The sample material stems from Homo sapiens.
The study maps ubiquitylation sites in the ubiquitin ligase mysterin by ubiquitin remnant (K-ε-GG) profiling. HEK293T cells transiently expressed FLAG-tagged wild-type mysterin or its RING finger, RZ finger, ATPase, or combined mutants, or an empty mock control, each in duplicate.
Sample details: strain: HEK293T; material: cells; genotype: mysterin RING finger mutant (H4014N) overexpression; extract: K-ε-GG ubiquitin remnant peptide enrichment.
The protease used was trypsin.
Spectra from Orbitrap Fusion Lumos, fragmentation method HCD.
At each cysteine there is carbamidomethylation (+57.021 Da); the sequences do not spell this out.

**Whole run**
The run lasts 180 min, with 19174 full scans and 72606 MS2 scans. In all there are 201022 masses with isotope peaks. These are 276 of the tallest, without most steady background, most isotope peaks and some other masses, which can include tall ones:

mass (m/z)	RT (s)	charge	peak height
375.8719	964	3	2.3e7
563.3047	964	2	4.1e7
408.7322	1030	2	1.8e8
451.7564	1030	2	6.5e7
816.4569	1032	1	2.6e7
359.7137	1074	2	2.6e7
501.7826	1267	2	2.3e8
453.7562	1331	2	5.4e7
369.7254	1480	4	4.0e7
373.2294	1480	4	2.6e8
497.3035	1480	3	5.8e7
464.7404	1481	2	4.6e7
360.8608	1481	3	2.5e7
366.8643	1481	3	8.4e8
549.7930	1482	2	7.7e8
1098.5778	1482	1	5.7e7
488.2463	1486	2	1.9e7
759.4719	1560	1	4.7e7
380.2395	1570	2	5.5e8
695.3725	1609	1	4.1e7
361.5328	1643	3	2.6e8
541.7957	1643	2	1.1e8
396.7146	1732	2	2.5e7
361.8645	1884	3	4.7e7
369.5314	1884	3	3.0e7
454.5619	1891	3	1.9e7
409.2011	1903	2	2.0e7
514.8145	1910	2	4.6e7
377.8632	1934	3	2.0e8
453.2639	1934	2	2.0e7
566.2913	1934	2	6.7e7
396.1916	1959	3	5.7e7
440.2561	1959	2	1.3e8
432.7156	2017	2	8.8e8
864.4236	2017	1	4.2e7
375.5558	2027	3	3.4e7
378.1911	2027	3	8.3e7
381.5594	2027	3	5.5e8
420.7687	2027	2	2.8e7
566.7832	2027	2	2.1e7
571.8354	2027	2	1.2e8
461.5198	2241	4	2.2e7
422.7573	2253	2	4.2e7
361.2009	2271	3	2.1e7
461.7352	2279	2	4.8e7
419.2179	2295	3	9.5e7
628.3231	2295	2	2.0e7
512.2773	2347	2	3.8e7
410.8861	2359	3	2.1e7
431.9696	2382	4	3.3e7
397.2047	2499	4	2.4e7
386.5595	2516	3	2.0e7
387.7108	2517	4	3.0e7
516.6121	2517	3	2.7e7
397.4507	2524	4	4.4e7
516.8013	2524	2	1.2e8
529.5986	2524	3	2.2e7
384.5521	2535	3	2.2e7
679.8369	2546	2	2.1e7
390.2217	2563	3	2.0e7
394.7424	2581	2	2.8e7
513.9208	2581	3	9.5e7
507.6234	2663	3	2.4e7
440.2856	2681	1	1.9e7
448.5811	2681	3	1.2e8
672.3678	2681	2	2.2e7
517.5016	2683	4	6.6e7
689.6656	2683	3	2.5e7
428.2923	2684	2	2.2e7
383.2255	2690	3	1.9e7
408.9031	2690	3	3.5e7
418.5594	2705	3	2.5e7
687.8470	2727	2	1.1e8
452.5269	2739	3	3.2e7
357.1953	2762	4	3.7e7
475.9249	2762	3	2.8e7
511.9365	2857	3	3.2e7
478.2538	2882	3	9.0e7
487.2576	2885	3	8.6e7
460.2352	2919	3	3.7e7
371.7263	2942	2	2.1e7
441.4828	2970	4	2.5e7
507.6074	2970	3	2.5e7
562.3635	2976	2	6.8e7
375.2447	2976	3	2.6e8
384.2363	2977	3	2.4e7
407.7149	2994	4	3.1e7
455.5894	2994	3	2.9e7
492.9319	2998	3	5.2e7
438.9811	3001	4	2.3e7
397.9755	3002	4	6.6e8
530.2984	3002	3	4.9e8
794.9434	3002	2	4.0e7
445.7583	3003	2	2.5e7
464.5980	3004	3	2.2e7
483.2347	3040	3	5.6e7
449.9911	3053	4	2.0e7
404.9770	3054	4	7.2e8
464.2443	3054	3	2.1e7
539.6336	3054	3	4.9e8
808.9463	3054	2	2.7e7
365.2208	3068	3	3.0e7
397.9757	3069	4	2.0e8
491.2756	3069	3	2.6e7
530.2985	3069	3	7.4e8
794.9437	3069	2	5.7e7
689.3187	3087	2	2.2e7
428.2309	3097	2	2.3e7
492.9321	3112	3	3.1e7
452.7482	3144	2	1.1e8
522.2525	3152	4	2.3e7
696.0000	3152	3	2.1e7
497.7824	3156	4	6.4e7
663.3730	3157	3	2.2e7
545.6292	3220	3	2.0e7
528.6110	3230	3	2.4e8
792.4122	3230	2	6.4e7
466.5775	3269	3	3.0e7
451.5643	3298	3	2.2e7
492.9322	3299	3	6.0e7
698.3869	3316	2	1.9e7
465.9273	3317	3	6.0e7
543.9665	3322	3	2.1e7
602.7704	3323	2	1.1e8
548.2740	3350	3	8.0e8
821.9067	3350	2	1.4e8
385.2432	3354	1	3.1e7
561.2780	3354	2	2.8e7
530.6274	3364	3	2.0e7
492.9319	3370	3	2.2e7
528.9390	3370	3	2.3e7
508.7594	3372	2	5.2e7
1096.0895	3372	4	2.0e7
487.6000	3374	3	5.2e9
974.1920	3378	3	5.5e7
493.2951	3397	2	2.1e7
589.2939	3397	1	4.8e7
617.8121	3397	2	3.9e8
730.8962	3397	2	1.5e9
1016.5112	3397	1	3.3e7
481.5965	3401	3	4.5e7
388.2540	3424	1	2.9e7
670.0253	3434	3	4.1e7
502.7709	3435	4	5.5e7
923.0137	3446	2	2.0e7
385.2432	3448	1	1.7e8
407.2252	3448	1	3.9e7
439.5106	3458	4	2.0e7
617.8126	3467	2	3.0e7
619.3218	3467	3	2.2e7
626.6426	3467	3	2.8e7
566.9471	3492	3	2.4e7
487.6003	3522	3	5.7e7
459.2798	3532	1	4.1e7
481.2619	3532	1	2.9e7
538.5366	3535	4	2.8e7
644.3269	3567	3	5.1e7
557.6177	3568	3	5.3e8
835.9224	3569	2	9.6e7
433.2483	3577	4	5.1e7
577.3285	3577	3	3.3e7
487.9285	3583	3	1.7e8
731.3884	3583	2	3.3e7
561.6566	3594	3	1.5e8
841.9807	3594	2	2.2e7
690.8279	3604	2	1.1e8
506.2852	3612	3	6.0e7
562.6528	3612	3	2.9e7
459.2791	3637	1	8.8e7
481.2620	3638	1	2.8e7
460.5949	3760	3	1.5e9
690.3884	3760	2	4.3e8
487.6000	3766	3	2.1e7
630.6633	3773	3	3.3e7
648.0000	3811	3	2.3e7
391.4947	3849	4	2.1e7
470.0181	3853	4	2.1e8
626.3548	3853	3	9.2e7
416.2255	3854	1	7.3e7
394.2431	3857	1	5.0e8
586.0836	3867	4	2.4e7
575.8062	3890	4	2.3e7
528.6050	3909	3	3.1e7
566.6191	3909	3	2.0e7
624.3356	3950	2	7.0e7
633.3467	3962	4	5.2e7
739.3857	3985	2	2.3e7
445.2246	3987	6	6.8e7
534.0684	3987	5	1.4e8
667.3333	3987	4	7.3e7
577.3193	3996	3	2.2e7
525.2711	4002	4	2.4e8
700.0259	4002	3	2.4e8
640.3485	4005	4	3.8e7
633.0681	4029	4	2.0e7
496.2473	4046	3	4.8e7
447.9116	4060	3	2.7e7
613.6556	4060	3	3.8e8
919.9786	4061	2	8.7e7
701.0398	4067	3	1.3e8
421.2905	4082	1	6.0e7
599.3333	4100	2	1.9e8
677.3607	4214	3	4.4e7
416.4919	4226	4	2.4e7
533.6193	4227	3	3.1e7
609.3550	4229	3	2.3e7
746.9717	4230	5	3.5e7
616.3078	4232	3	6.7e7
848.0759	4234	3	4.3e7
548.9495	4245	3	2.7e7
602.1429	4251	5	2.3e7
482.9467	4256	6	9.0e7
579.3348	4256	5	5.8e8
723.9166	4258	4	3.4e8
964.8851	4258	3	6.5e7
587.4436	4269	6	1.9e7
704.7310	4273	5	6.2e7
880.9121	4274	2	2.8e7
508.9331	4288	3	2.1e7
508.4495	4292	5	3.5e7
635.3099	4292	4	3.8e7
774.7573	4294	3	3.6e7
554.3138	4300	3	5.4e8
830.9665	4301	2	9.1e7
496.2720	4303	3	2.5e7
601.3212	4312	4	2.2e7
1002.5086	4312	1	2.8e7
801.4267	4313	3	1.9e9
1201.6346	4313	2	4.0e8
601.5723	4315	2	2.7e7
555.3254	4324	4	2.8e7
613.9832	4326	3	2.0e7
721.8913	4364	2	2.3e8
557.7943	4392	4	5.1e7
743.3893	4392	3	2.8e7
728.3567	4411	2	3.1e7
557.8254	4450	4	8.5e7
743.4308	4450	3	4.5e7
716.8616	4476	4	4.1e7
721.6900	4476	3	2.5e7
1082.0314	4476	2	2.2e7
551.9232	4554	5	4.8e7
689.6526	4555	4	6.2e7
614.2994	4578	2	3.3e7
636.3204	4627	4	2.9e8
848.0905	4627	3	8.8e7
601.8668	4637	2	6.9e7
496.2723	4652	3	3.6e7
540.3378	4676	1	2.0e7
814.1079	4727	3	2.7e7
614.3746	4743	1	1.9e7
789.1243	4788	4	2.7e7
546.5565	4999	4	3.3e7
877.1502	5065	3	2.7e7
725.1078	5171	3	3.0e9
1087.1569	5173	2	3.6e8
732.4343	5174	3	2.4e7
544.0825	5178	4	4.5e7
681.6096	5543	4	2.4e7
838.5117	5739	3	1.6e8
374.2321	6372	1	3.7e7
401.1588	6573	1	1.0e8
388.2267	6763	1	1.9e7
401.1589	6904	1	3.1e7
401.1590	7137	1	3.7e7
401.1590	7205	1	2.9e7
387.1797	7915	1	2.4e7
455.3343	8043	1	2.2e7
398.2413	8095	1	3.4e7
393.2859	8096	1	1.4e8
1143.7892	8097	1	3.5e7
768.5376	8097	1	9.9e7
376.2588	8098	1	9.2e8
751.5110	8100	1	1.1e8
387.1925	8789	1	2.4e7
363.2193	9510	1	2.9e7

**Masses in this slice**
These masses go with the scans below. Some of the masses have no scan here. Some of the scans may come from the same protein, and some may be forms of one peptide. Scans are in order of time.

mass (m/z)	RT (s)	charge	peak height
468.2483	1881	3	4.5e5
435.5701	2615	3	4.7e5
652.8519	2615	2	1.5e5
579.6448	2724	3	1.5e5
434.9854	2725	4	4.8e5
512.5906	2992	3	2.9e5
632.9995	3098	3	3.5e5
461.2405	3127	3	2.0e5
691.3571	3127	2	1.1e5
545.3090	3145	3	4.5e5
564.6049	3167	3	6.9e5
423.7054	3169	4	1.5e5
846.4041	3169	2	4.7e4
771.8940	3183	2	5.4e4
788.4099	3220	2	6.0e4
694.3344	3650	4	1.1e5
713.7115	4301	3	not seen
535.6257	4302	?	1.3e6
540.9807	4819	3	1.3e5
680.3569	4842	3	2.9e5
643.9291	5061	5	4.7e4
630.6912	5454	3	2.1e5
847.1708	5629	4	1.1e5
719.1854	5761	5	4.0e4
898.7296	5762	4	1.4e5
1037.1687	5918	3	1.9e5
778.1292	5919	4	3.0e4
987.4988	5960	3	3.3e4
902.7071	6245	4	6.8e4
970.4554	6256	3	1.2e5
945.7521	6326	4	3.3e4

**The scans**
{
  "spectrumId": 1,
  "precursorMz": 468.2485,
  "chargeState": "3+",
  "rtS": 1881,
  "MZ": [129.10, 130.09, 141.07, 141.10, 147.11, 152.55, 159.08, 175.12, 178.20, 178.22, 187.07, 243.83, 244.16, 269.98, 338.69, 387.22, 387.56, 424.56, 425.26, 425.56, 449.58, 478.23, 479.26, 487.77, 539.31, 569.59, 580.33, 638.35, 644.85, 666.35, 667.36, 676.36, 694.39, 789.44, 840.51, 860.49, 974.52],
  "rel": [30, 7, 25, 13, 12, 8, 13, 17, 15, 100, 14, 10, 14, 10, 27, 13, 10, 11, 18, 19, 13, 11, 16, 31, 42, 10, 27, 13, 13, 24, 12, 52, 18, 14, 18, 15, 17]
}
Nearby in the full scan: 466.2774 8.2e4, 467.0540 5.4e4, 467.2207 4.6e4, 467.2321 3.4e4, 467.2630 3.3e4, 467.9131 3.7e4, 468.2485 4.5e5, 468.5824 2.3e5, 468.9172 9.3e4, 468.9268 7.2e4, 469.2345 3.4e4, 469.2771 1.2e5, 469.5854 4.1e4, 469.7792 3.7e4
Call: ADK(gg)NAIHNHIR - 99%
From: Huntingtin (HTT, P42858)
Peaks accounted for:
ion	m/z
a2+	159.08
y1+	175.12
b2+	187.07
y5++	338.69
y3+	425.26
y8-NH3++	479.26
y8++	487.77
y4+	539.31
y10++	666.35
y5+	676.36
y6+	789.44
y7+	860.49
y8+	974.52

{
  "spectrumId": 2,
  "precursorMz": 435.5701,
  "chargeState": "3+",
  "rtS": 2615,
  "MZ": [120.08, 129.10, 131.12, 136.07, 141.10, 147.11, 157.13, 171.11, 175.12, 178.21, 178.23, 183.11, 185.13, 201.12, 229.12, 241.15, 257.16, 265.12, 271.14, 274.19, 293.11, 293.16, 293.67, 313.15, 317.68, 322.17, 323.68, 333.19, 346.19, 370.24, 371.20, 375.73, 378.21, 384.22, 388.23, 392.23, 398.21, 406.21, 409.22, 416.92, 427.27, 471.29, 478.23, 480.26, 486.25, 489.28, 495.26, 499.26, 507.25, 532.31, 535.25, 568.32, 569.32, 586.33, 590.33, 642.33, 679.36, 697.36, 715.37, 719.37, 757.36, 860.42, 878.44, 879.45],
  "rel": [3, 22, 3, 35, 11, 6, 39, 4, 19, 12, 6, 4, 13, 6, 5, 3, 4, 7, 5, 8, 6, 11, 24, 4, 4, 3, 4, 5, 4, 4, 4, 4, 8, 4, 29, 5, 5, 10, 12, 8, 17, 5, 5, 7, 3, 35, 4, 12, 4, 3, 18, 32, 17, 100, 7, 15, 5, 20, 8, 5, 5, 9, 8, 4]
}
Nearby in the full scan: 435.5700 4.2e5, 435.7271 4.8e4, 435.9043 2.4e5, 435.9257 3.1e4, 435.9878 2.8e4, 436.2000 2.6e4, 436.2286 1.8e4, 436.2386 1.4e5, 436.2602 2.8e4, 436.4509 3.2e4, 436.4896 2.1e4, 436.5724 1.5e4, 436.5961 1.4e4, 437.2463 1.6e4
Call: ALK(gg)YEPTNVR - 99%
From: General transcription factor 3C polypeptide 3 (GTF3C3, Q9Y5Q9)
Peaks accounted for:
ion	m/z
imm Y	136.07
a2+	157.13
y1+	175.12
b2+	185.13
y2-NH3+	257.16
internal YE-CO	265.12
y2+	274.19
internal YE	293.11
y5++	293.67
internal PTN	313.15
y3-NH3+	371.20
internal K(gg)Y-CO	378.21
y3+	388.23
internal K(gg)Y	406.21
b3+	427.27
y4+	489.28
b8-H2O++	507.25
internal K(gg)YE	535.25
y5-H2O+	568.32
y5+	586.33
b4+	590.33
y6-H2O+	697.36
y6+	715.37
b5+	719.37
y7-H2O+	860.42
y7+	878.44

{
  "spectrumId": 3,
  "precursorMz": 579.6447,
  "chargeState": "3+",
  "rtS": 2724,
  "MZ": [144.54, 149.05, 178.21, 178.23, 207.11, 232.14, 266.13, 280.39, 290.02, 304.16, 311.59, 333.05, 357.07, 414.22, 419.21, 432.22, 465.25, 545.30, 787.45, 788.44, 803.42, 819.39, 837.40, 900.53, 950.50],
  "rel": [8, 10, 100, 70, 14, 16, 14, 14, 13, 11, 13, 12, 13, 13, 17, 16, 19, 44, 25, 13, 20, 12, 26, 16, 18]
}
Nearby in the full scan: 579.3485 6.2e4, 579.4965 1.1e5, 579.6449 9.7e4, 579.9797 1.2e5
Call: GAHHYTGLLK(gg)LQER - 90%
From: Huntingtin (HTT, P42858)
Peaks accounted for:
ion	m/z
b3+	266.13
y2+	304.16
y3-H2O+	414.22
b8++	419.21
y3+	432.22
y4+	545.30
y5+	787.45
b8-H2O+	819.39
b8+	837.40
y6+	900.53
b9+	950.50

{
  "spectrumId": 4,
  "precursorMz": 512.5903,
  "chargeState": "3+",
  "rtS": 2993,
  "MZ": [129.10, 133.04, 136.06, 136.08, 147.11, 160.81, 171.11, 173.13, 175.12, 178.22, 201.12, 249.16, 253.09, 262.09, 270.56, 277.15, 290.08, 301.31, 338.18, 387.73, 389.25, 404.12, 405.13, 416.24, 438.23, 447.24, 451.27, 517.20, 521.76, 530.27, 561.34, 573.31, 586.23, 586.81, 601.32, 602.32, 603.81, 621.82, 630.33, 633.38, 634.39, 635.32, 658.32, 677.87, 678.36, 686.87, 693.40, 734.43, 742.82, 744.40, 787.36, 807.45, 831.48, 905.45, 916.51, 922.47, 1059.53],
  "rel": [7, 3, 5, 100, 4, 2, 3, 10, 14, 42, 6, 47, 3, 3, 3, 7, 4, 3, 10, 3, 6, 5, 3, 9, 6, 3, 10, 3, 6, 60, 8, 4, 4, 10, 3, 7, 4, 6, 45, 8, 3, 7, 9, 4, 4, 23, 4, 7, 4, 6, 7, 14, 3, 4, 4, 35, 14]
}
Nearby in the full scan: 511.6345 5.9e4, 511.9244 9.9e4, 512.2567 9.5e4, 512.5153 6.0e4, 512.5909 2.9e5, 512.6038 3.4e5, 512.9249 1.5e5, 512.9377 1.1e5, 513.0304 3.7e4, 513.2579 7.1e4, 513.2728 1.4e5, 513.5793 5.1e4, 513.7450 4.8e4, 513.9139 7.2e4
Call: CENLSTPTMLK(gg)K - 90%
From: Huntingtin (HTT, P42858)
Peaks accounted for:
ion	m/z
y1-H2O+	129.10
a1+	133.04
y1+	147.11
a2+	262.09
b2+	290.08
y2+	389.25
b3+	404.12
y6++	416.24
b4+	517.20
b5-H2O+	586.23
y4+	633.38
y5+	734.43
y6+	831.48

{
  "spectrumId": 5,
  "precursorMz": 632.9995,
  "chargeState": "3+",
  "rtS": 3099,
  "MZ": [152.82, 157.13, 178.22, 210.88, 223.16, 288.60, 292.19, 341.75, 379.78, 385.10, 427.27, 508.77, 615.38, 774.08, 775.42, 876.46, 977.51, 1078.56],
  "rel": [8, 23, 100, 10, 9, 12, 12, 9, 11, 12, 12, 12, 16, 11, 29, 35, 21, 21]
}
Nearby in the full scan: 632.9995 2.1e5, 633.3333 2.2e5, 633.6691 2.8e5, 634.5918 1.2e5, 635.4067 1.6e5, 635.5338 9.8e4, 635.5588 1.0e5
Call: ALK(gg)QYTTTTCVQLQK - 90%
From: Huntingtin (HTT, P42858)
Peaks accounted for:
ion	m/z
a2+	157.13
b3+	427.27
y5+	615.38
y6+	775.42
y7+	876.46
y8+	977.51
y9+	1078.56

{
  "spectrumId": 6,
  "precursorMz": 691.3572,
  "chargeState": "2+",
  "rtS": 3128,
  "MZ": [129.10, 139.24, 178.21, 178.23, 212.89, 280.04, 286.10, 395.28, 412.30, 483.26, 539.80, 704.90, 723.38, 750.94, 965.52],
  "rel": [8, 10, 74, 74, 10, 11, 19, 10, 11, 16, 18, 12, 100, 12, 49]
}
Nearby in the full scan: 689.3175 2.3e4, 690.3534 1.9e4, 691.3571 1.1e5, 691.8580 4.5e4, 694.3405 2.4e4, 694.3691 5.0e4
Call: DTSLK(gg)GSFGVTR - 90%
From: Huntingtin (HTT, P42858)
Peaks accounted for:
ion	m/z
b3-H2O+	286.10
y8++	483.26
y9++	539.80
y7+	723.38
y8+	965.52

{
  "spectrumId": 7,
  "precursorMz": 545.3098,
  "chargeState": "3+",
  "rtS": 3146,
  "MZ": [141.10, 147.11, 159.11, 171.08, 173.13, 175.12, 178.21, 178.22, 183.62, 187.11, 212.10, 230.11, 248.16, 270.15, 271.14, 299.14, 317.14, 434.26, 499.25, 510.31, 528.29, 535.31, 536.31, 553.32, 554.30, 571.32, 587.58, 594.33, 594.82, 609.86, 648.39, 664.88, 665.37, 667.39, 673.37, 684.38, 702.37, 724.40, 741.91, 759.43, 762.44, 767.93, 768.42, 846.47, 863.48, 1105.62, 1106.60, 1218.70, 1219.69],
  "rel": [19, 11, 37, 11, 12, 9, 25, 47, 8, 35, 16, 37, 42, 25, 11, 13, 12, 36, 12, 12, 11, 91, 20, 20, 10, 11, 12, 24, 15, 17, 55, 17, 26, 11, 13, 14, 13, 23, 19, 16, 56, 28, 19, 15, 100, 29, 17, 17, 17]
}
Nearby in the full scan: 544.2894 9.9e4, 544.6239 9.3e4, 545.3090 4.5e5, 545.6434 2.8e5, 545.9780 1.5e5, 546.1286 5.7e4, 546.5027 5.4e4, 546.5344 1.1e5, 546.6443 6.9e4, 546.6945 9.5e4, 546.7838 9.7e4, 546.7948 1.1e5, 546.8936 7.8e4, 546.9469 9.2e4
Call: VSTQLK(gg)TNLTSVTK - 99%
From: Huntingtin (HTT, P42858)
Peaks accounted for:
ion	m/z
y1+	147.11
a2+	159.11
b2+	187.11
internal TQ-H2O	212.10
internal TQ	230.11
y2+	248.16
b3-H2O+	270.15
internal STQ-H2O	299.14
internal STQ	317.14
y4+	434.26
y5+	535.31
y9++	553.32
internal LK(gg)TN	571.32
y10++	609.86
y6+	648.39
y11-H2O++	664.88
y11-NH3++	665.37
y12++	724.40
y7+	762.44
y13++	767.93
y8+	863.48
y9+	1105.62
y10+	1218.70

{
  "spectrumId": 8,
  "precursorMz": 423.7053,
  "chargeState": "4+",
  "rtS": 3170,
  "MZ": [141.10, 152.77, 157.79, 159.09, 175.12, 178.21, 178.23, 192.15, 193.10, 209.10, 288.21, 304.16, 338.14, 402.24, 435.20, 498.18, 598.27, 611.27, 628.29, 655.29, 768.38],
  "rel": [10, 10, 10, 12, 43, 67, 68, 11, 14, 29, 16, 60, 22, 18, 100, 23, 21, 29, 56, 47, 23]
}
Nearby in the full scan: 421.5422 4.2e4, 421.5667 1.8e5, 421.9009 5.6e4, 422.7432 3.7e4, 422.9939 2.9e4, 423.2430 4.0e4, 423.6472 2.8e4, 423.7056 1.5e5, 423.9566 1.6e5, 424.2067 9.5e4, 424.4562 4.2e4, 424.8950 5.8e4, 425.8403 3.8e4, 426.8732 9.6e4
Call: HAECLK(gg)ALGYMER - 99%
From: General transcription factor 3C polypeptide 3 (GTF3C3, Q9Y5Q9)
Peaks accounted for:
ion	m/z
y1+	175.12
b2+	209.10
y2+	304.16
b3+	338.14
y3+	435.20
b4+	498.18
y4+	598.27
b5+	611.27
y5+	655.29
y6+	768.38

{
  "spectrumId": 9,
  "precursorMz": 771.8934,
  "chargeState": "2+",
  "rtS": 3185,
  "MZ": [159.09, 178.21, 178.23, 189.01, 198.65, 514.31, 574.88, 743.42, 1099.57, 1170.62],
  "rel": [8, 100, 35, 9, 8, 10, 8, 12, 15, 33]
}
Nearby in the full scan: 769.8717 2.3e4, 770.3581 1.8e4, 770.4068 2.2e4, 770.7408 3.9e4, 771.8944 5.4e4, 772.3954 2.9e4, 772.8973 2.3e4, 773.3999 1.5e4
Call: WWAEVQQTPK(gg)R - 90%
From: Huntingtin (HTT, P42858)
Peaks accounted for:
ion	m/z
imm W	159.09
y3+	514.31
y5+	743.42
y8+	1099.57
y9+	1170.62

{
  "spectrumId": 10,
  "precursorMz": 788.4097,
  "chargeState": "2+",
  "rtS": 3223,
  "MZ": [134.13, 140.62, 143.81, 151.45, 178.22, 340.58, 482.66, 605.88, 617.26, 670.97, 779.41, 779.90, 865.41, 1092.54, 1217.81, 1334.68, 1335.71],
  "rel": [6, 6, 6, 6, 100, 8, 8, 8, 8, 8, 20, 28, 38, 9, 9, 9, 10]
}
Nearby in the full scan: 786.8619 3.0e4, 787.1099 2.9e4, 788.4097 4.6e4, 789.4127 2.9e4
Call: QIK(gg)NLPEETFSR - 90%
From: Huntingtin (HTT, P42858)
Peaks accounted for:
ion	m/z
p-H2O++	779.41
p-NH3++	779.90
y7+	865.41
y9+	1092.54
y10+	1334.68

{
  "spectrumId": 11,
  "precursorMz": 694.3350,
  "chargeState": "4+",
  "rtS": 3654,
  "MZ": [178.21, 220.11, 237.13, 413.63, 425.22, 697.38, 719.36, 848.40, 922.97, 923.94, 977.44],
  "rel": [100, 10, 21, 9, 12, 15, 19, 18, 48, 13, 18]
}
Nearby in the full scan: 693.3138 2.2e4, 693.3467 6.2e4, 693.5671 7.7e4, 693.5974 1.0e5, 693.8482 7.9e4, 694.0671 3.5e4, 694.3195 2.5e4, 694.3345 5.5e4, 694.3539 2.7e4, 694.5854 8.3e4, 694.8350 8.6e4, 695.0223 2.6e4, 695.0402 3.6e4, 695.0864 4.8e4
Call: HSLSSTK(gg)LLSPQMSGEEEDSDLAAK - 60%
From: Huntingtin (HTT, P42858), if the peptide is right
Peaks accounted for:
ion	m/z
b4+	425.22
b12++	697.38
y7+	719.36
y8+	848.40
y9+	977.44

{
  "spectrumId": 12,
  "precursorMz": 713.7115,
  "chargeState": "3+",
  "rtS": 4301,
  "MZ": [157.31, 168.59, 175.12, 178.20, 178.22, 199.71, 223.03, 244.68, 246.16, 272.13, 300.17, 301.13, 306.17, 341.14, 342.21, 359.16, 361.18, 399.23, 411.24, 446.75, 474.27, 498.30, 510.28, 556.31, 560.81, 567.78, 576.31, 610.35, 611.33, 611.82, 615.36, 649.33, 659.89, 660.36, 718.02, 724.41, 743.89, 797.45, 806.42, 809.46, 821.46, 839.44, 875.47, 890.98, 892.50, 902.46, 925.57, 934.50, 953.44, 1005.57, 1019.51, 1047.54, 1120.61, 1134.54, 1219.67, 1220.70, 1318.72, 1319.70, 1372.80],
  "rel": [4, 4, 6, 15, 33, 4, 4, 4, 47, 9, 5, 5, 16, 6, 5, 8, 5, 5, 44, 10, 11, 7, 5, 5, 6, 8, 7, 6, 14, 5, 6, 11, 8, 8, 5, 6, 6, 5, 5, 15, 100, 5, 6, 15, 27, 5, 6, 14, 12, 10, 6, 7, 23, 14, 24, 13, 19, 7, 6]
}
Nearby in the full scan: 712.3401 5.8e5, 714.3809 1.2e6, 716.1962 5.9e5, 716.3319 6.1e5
Call: AAESYGK(gg)VVDLAPLHLDAR - 99%
From: General transcription factor 3C polypeptide 3 (GTF3C3, Q9Y5Q9)
Peaks accounted for:
ion	m/z
y1+	175.12
y2+	246.16
b3+	272.13
internal GK(gg)	300.17
y5++	306.17
b4-H2O+	341.14
internal K(gg)V	342.21
b4+	359.16
y3+	361.18
internal GK(gg)V	399.23
y7++	411.24
y8++	446.75
y4+	474.27
internal GK(gg)VV	498.30
internal K(gg)VVD	556.31
y10++	560.81
b10++	567.78
internal PLHLD	576.31
y11++	610.35
y5+	611.33
y12++	659.89
y6+	724.41
y14++	809.46
y7+	821.46
y8-NH3+	875.47
y15++	890.98
y8+	892.50
y16++	934.50
y9+	1005.57
b9+	1019.51
y10+	1120.61
b10+	1134.54
y11+	1219.67
y12+	1318.72

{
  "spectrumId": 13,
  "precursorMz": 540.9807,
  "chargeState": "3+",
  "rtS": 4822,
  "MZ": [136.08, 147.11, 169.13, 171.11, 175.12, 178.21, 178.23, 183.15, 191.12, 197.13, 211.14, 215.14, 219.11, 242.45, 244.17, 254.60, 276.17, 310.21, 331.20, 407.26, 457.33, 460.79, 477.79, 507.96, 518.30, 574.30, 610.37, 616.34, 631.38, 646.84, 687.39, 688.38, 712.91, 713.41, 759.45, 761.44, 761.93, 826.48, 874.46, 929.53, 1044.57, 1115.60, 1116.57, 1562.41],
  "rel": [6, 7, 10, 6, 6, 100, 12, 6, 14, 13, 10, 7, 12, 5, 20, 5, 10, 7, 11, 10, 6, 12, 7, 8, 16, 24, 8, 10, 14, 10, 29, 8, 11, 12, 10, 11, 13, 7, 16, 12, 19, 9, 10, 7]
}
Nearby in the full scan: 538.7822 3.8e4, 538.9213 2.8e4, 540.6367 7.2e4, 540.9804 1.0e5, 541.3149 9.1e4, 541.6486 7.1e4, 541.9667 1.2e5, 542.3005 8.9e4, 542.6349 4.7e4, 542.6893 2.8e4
Call: VPPLVWK(gg)LGWSPK - 99%
From: Huntingtin (HTT, P42858)
Peaks accounted for:
ion	m/z
y1+	147.11
a2+	169.13
b2+	197.13
y2+	244.17
b3-H2O+	276.17
internal PLV	310.21
y3+	331.20
b4+	407.26
y5+	574.30
y6+	687.39
y11++	712.91
y11++ isotope	713.41
y12++	761.44
y12++ isotope	761.93
y7+	929.53
y8+	1115.60

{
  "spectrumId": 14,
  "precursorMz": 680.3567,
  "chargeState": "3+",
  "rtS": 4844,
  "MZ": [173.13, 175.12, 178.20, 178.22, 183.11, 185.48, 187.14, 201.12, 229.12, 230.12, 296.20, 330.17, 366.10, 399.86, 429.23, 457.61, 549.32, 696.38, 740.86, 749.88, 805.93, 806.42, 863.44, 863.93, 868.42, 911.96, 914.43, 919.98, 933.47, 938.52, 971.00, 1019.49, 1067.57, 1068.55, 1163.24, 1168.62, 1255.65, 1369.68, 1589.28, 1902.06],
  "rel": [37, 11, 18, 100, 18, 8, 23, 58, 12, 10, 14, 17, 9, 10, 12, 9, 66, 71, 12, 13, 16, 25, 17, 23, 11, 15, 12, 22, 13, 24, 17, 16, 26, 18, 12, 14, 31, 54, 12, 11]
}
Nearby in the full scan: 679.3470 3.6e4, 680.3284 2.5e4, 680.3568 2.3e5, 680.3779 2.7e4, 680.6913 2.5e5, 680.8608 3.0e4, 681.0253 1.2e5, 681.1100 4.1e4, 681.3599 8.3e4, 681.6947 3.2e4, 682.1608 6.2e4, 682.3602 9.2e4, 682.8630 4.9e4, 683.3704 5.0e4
Call: VTLDLQNSTEK(gg)FGGFLR - 99%
From: Huntingtin (HTT, P42858)
Peaks accounted for:
ion	m/z
a2+	173.13
y1+	175.12
b2-H2O+	183.11
b2+	201.12
internal LD	229.12
b3-H2O+	296.20
internal TLD	330.17
b4+	429.23
y5+	549.32
y6+	696.38
y12-NH3++	740.86
y13++	805.93
y14++	863.44
y15++	919.98
y7+	938.52
y8+	1067.57
y9+	1168.62
y10+	1255.65
y11+	1369.68

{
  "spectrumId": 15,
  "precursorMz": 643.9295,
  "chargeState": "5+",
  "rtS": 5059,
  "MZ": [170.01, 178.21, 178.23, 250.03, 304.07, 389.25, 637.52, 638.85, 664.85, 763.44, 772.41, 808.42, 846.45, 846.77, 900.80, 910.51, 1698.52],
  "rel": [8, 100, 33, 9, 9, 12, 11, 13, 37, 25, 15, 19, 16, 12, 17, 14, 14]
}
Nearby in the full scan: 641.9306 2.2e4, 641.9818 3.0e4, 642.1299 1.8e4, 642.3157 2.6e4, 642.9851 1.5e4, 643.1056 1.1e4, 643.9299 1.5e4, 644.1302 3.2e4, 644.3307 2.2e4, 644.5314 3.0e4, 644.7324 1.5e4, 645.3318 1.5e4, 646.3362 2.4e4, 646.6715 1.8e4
Call: DQSSVYLK(gg)LLMHETQPPSHFSVSTITR - 60%
From: Huntingtin (HTT, P42858), if the peptide is right
Peaks accounted for:
ion	m/z
y3+	389.25
y12++	664.85
y7+	763.44
y20+++	808.42
y8+	910.51

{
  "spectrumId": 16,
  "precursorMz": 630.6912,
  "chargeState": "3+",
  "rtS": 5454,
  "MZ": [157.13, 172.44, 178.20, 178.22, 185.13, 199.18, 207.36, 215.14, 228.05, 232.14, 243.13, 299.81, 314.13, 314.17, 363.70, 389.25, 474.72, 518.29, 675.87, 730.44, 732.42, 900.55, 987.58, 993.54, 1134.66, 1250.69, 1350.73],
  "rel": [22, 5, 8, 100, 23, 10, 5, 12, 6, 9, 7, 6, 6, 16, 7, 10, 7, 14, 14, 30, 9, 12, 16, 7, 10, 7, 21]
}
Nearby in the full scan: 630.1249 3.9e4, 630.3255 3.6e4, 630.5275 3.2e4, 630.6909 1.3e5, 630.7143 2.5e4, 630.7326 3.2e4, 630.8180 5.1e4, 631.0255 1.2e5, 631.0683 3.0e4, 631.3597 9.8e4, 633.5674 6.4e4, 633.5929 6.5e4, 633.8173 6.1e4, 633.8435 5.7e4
Call: ALEIITDFSGIVLEK(gg)K - 95%
From: General transcription factor 3C polypeptide 3 (GTF3C3, Q9Y5Q9)
Peaks accounted for:
ion	m/z
a2+	157.13
b2+	185.13
internal IT	215.14
internal LE	243.13
b3+	314.17
y2+	389.25
y3+	518.29
y11++	675.87
y5+	730.44
y12++	732.42
y7+	900.55
y8+	987.58
y9+	1134.66
y11+	1350.73

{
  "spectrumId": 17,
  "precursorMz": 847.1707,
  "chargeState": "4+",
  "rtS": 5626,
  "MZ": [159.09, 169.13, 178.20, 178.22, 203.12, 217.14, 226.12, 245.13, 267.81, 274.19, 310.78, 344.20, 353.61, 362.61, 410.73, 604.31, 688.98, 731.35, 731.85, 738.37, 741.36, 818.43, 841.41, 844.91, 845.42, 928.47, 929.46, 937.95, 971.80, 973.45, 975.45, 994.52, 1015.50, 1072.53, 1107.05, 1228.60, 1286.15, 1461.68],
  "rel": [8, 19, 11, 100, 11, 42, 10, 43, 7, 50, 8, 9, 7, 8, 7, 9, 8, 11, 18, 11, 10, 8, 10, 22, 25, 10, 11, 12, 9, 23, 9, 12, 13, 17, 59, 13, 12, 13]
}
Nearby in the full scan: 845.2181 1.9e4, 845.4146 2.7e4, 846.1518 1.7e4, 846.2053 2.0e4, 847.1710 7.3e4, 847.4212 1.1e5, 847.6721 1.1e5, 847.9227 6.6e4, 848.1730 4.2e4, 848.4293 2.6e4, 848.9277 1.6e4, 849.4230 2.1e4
Call: IMVMENVNK(gg)PQLWNIFNQVTMHSQDVR - 90%
From: General transcription factor 3C polypeptide 3 (GTF3C3, Q9Y5Q9)
Peaks accounted for:
ion	m/z
imm W	159.09
a2+	217.14
internal PQ	226.12
b2+	245.13
y2+	274.19
b3+	344.20
y5+	604.31
y12++	731.35
y18+++	738.37
y6+	741.36
y14++	844.91
y14++ isotope	845.42
y15++	937.95
y8+	973.45
y9+	1072.53
y18++	1107.05
y12+	1461.68

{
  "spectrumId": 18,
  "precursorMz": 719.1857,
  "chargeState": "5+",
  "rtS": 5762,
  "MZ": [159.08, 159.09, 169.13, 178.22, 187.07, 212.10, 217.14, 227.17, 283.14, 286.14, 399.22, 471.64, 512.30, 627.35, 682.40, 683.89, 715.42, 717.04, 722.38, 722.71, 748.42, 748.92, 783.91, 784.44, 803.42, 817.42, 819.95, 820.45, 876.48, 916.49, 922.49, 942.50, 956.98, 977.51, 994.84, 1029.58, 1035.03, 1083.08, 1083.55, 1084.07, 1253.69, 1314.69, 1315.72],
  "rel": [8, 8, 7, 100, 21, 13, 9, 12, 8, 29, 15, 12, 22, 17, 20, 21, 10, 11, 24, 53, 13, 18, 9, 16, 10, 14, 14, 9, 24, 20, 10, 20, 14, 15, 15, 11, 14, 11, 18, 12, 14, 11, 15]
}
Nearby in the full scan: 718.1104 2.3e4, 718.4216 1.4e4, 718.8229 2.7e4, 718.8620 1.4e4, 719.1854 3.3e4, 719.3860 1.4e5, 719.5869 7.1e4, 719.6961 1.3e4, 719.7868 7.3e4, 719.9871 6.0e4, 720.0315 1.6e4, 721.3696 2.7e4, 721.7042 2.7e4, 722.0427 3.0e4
Call: DAVLLVFANKQDLPNAMNAAEITDK(gg)LGLHSLR - 90%
From: ADP-ribosylation factor 1 (ARF1, P84077) (or a close relative)
Peaks accounted for:
ion	m/z
a2+	159.08
b2+	187.07
internal PNA	283.14
b3+	286.14
b4+	399.22
b5+	512.30
y10++	627.35
y6+	682.40
y11++	683.89
y19+++	722.38
y19+++ isotope	722.71
y12++	748.42
y12++ isotope	748.92
b15++	819.95
y15++	876.48
y17++	977.51
y10+	1253.69
b12+	1314.69

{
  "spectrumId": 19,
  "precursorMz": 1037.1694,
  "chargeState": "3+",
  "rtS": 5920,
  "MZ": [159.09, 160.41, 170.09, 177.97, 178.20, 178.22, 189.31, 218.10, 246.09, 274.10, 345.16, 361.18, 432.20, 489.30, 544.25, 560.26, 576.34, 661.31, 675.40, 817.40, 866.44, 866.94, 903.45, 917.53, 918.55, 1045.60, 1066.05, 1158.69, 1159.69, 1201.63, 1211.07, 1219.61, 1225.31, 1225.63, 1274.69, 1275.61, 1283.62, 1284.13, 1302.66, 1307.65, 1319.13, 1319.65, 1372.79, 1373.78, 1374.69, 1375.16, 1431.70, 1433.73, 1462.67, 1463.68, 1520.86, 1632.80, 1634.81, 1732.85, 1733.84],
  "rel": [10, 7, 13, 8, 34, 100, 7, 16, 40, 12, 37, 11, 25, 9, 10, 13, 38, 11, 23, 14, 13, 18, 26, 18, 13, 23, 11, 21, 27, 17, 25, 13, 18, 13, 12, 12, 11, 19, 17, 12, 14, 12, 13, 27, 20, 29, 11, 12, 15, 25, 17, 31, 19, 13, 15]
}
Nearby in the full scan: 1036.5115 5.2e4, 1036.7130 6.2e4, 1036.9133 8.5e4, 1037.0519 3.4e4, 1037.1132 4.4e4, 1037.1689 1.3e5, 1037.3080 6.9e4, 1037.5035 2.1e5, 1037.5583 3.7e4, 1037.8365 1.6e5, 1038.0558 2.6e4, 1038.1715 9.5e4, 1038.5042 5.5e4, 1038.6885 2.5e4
Call: NMVQAEQENDTSGWFDVLQK(gg)VSTQLK - 90%
From: Huntingtin (HTT, P42858)
Peaks accounted for:
ion	m/z
imm W	159.09
a2+	218.10
b2+	246.09
b3+	345.16
y4+	489.30
b5+	544.25
y5+	576.34
y6+	675.40
y7+	917.53
y8+	1045.60
y9+	1158.69
y9+ isotope	1159.69
y21++	1283.62
y21++ isotope	1284.13
y22++	1319.13
y11+	1372.79
y23-NH3++	1374.69

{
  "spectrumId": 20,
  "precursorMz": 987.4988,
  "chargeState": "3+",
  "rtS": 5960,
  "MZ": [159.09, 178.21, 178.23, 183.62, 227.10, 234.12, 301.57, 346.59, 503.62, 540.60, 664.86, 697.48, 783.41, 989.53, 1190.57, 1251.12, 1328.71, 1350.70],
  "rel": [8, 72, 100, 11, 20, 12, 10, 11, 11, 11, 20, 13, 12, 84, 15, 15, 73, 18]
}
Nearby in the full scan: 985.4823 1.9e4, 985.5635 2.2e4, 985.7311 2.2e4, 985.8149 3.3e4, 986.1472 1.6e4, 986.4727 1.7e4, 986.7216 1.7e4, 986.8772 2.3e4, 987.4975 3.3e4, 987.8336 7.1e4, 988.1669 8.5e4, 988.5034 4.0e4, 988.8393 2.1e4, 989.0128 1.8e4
Call: LGWSPK(gg)PGGDFGTAFPEIPVEFLQEK - 60%
From: Huntingtin (HTT, P42858), if the peptide is right
Peaks accounted for:
ion	m/z
imm W	159.09
y11++	664.86
b6+	783.41
y8+	989.53
y11+	1328.71

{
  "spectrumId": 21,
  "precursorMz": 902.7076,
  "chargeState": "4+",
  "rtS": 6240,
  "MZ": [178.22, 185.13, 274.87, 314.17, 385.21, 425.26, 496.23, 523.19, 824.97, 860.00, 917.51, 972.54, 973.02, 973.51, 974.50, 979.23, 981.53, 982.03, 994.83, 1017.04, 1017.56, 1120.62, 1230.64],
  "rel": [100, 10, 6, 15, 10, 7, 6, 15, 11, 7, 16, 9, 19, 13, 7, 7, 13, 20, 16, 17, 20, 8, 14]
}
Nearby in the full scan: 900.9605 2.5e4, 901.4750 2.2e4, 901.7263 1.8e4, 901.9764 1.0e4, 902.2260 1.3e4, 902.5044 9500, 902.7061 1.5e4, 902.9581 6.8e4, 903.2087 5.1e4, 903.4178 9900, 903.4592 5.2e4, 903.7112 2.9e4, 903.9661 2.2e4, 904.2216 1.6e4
Call: ALEALEPM(ox)YDPDTLAQDANAAQQELK(gg)LLLHR - 90%
From: General transcription factor 3C polypeptide 3 (GTF3C3, Q9Y5Q9)
Peaks accounted for:
ion	m/z
b2+	185.13
b3+	314.17
b4+	385.21
y3+	425.26
internal PM(ox)YD	523.19
y14++	860.00
y15++	917.51
y16-H2O++	972.54
y16-NH3++	973.02
y16++	981.53
y16++ isotope	982.03
y17++	1017.04

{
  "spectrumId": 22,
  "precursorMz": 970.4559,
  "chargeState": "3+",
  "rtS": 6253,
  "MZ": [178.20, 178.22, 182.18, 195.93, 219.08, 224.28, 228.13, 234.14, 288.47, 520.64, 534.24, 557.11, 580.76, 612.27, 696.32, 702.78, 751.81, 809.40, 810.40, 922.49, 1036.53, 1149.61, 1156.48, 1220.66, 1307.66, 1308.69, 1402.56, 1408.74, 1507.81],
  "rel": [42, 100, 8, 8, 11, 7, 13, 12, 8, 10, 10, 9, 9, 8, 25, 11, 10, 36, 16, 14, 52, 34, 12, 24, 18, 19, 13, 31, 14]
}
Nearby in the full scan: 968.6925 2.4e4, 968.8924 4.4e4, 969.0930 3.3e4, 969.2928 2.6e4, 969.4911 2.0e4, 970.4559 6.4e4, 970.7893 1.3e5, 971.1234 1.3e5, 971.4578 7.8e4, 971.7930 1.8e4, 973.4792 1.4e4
Call: DMAK(gg)SYYEANDVTSAINIIDEAFSK - 90%
From: General transcription factor 3C polypeptide 3 (GTF3C3, Q9Y5Q9)
Peaks accounted for:
ion	m/z
a2+	219.08
internal IN	228.13
y2+	234.14
y6+	696.32
y7+	809.40
y8+	922.49
y9+	1036.53
y10+	1149.61
y11+	1220.66
b11+	1402.56
y13+	1408.74
y14+	1507.81

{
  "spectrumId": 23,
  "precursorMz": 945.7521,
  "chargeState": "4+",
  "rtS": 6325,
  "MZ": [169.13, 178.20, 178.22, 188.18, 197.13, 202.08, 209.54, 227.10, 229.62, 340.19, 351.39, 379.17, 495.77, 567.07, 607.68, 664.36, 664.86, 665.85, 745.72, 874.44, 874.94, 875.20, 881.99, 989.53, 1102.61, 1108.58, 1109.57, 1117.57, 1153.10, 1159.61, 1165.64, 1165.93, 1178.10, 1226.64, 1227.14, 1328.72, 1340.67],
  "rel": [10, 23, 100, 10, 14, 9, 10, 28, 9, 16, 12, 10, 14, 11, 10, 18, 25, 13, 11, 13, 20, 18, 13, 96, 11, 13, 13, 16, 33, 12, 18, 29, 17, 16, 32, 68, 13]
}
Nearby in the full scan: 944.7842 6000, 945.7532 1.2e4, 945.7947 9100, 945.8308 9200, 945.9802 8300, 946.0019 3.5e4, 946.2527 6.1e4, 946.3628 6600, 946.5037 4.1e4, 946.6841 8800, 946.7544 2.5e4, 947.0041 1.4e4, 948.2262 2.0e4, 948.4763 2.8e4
Call: VPPLVWK(gg)LGWSPKPGGDFGTAFPEIPVEFLQEK - 35% or VPPLVWKLGWSPK(gg)PGGDFGTAFPEIPVEFLQEK - 20%
From: Huntingtin (HTT, P42858), if the peptide is right
Fragments explained for the leading candidate:
ion	m/z
a2+	169.13
b2+	197.13
internal PEI	340.19
y5+	664.36
y11++	664.86
y8+	989.53
y9+	1102.61
b20-H2O++	1108.58
b20++	1117.57
b21++	1153.10
b22++	1226.64
b22++ isotope	1227.14
y11+	1328.72

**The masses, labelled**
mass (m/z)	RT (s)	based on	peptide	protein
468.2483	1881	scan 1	ADK(gg)NAIHNHIR	HTT
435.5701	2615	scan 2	ALK(gg)YEPTNVR	GTF3C3
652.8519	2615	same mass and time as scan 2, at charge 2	ALK(gg)YEPTNVR	GTF3C3
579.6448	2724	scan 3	GAHHYTGLLK(gg)LQER	HTT
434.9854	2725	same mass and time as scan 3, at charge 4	GAHHYTGLLK(gg)LQER	HTT
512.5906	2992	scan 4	CENLSTPTMLK(gg)K	HTT
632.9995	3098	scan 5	ALK(gg)QYTTTTCVQLQK	HTT
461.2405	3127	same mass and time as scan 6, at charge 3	DTSLK(gg)GSFGVTR	HTT
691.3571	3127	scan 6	DTSLK(gg)GSFGVTR	HTT
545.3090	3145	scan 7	VSTQLK(gg)TNLTSVTK	HTT
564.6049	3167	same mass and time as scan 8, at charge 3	HAECLK(gg)ALGYMER	GTF3C3
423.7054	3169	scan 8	HAECLK(gg)ALGYMER	GTF3C3
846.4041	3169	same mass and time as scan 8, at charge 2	HAECLK(gg)ALGYMER	GTF3C3
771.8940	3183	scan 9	WWAEVQQTPK(gg)R	HTT
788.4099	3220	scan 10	QIK(gg)NLPEETFSR	HTT
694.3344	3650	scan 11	HSLSSTK(gg)LLSPQMSGEEEDSDLAAK (uncertain)	HTT, if the peptide is right
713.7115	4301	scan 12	AAESYGK(gg)VVDLAPLHLDAR	GTF3C3
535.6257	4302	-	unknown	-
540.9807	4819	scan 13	VPPLVWK(gg)LGWSPK	HTT
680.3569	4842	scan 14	VTLDLQNSTEK(gg)FGGFLR	HTT
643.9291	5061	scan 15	DQSSVYLK(gg)LLMHETQPPSHFSVSTITR (uncertain)	HTT, if the peptide is right
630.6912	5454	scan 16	ALEIITDFSGIVLEK(gg)K	GTF3C3
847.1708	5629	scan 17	IMVMENVNK(gg)PQLWNIFNQVTMHSQDVR	GTF3C3
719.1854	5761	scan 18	DAVLLVFANKQDLPNAMNAAEITDK(gg)LGLHSLR	ARF1 (or a close relative)
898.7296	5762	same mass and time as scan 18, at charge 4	DAVLLVFANKQDLPNAMNAAEITDK(gg)LGLHSLR	ARF1 (or a close relative)
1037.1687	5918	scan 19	NMVQAEQENDTSGWFDVLQK(gg)VSTQLK	HTT
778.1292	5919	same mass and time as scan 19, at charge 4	NMVQAEQENDTSGWFDVLQK(gg)VSTQLK	HTT
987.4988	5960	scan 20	LGWSPK(gg)PGGDFGTAFPEIPVEFLQEK (uncertain)	HTT, if the peptide is right
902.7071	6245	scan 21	ALEALEPM(ox)YDPDTLAQDANAAQQELK(gg)LLLHR	GTF3C3
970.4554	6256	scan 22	DMAK(gg)SYYEANDVTSAINIIDEAFSK	GTF3C3
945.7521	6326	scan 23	VPPLVWK(gg)LGWSPKPGGDFGTAFPEIPVEFLQEK (only a guess)	HTT, if the peptide is right

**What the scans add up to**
- Scans 1, 3, 4, 5, 6, 7, 9, 10, 13, 14 and 19: 11 peptides of Huntingtin (HTT, P42858). These scans cover residues 331-342, 893-906, 1252-1268, 1377-1410, 1413-1423, 1432-1446, 1731-1742, 1850-1860, 1961-1972 and 2411-2423 of its 3142 residues. Scans 11, 15, 20 and 23 may belong here too.
- Scans 2, 8, 12, 16, 17, 21 and 22: 7 peptides of General transcription factor 3C polypeptide 3 (GTF3C3, Q9Y5Q9). These scans cover residues 243-252, 295-319, 345-360, 462-493, 509-539 and 691-717 of its 886 residues.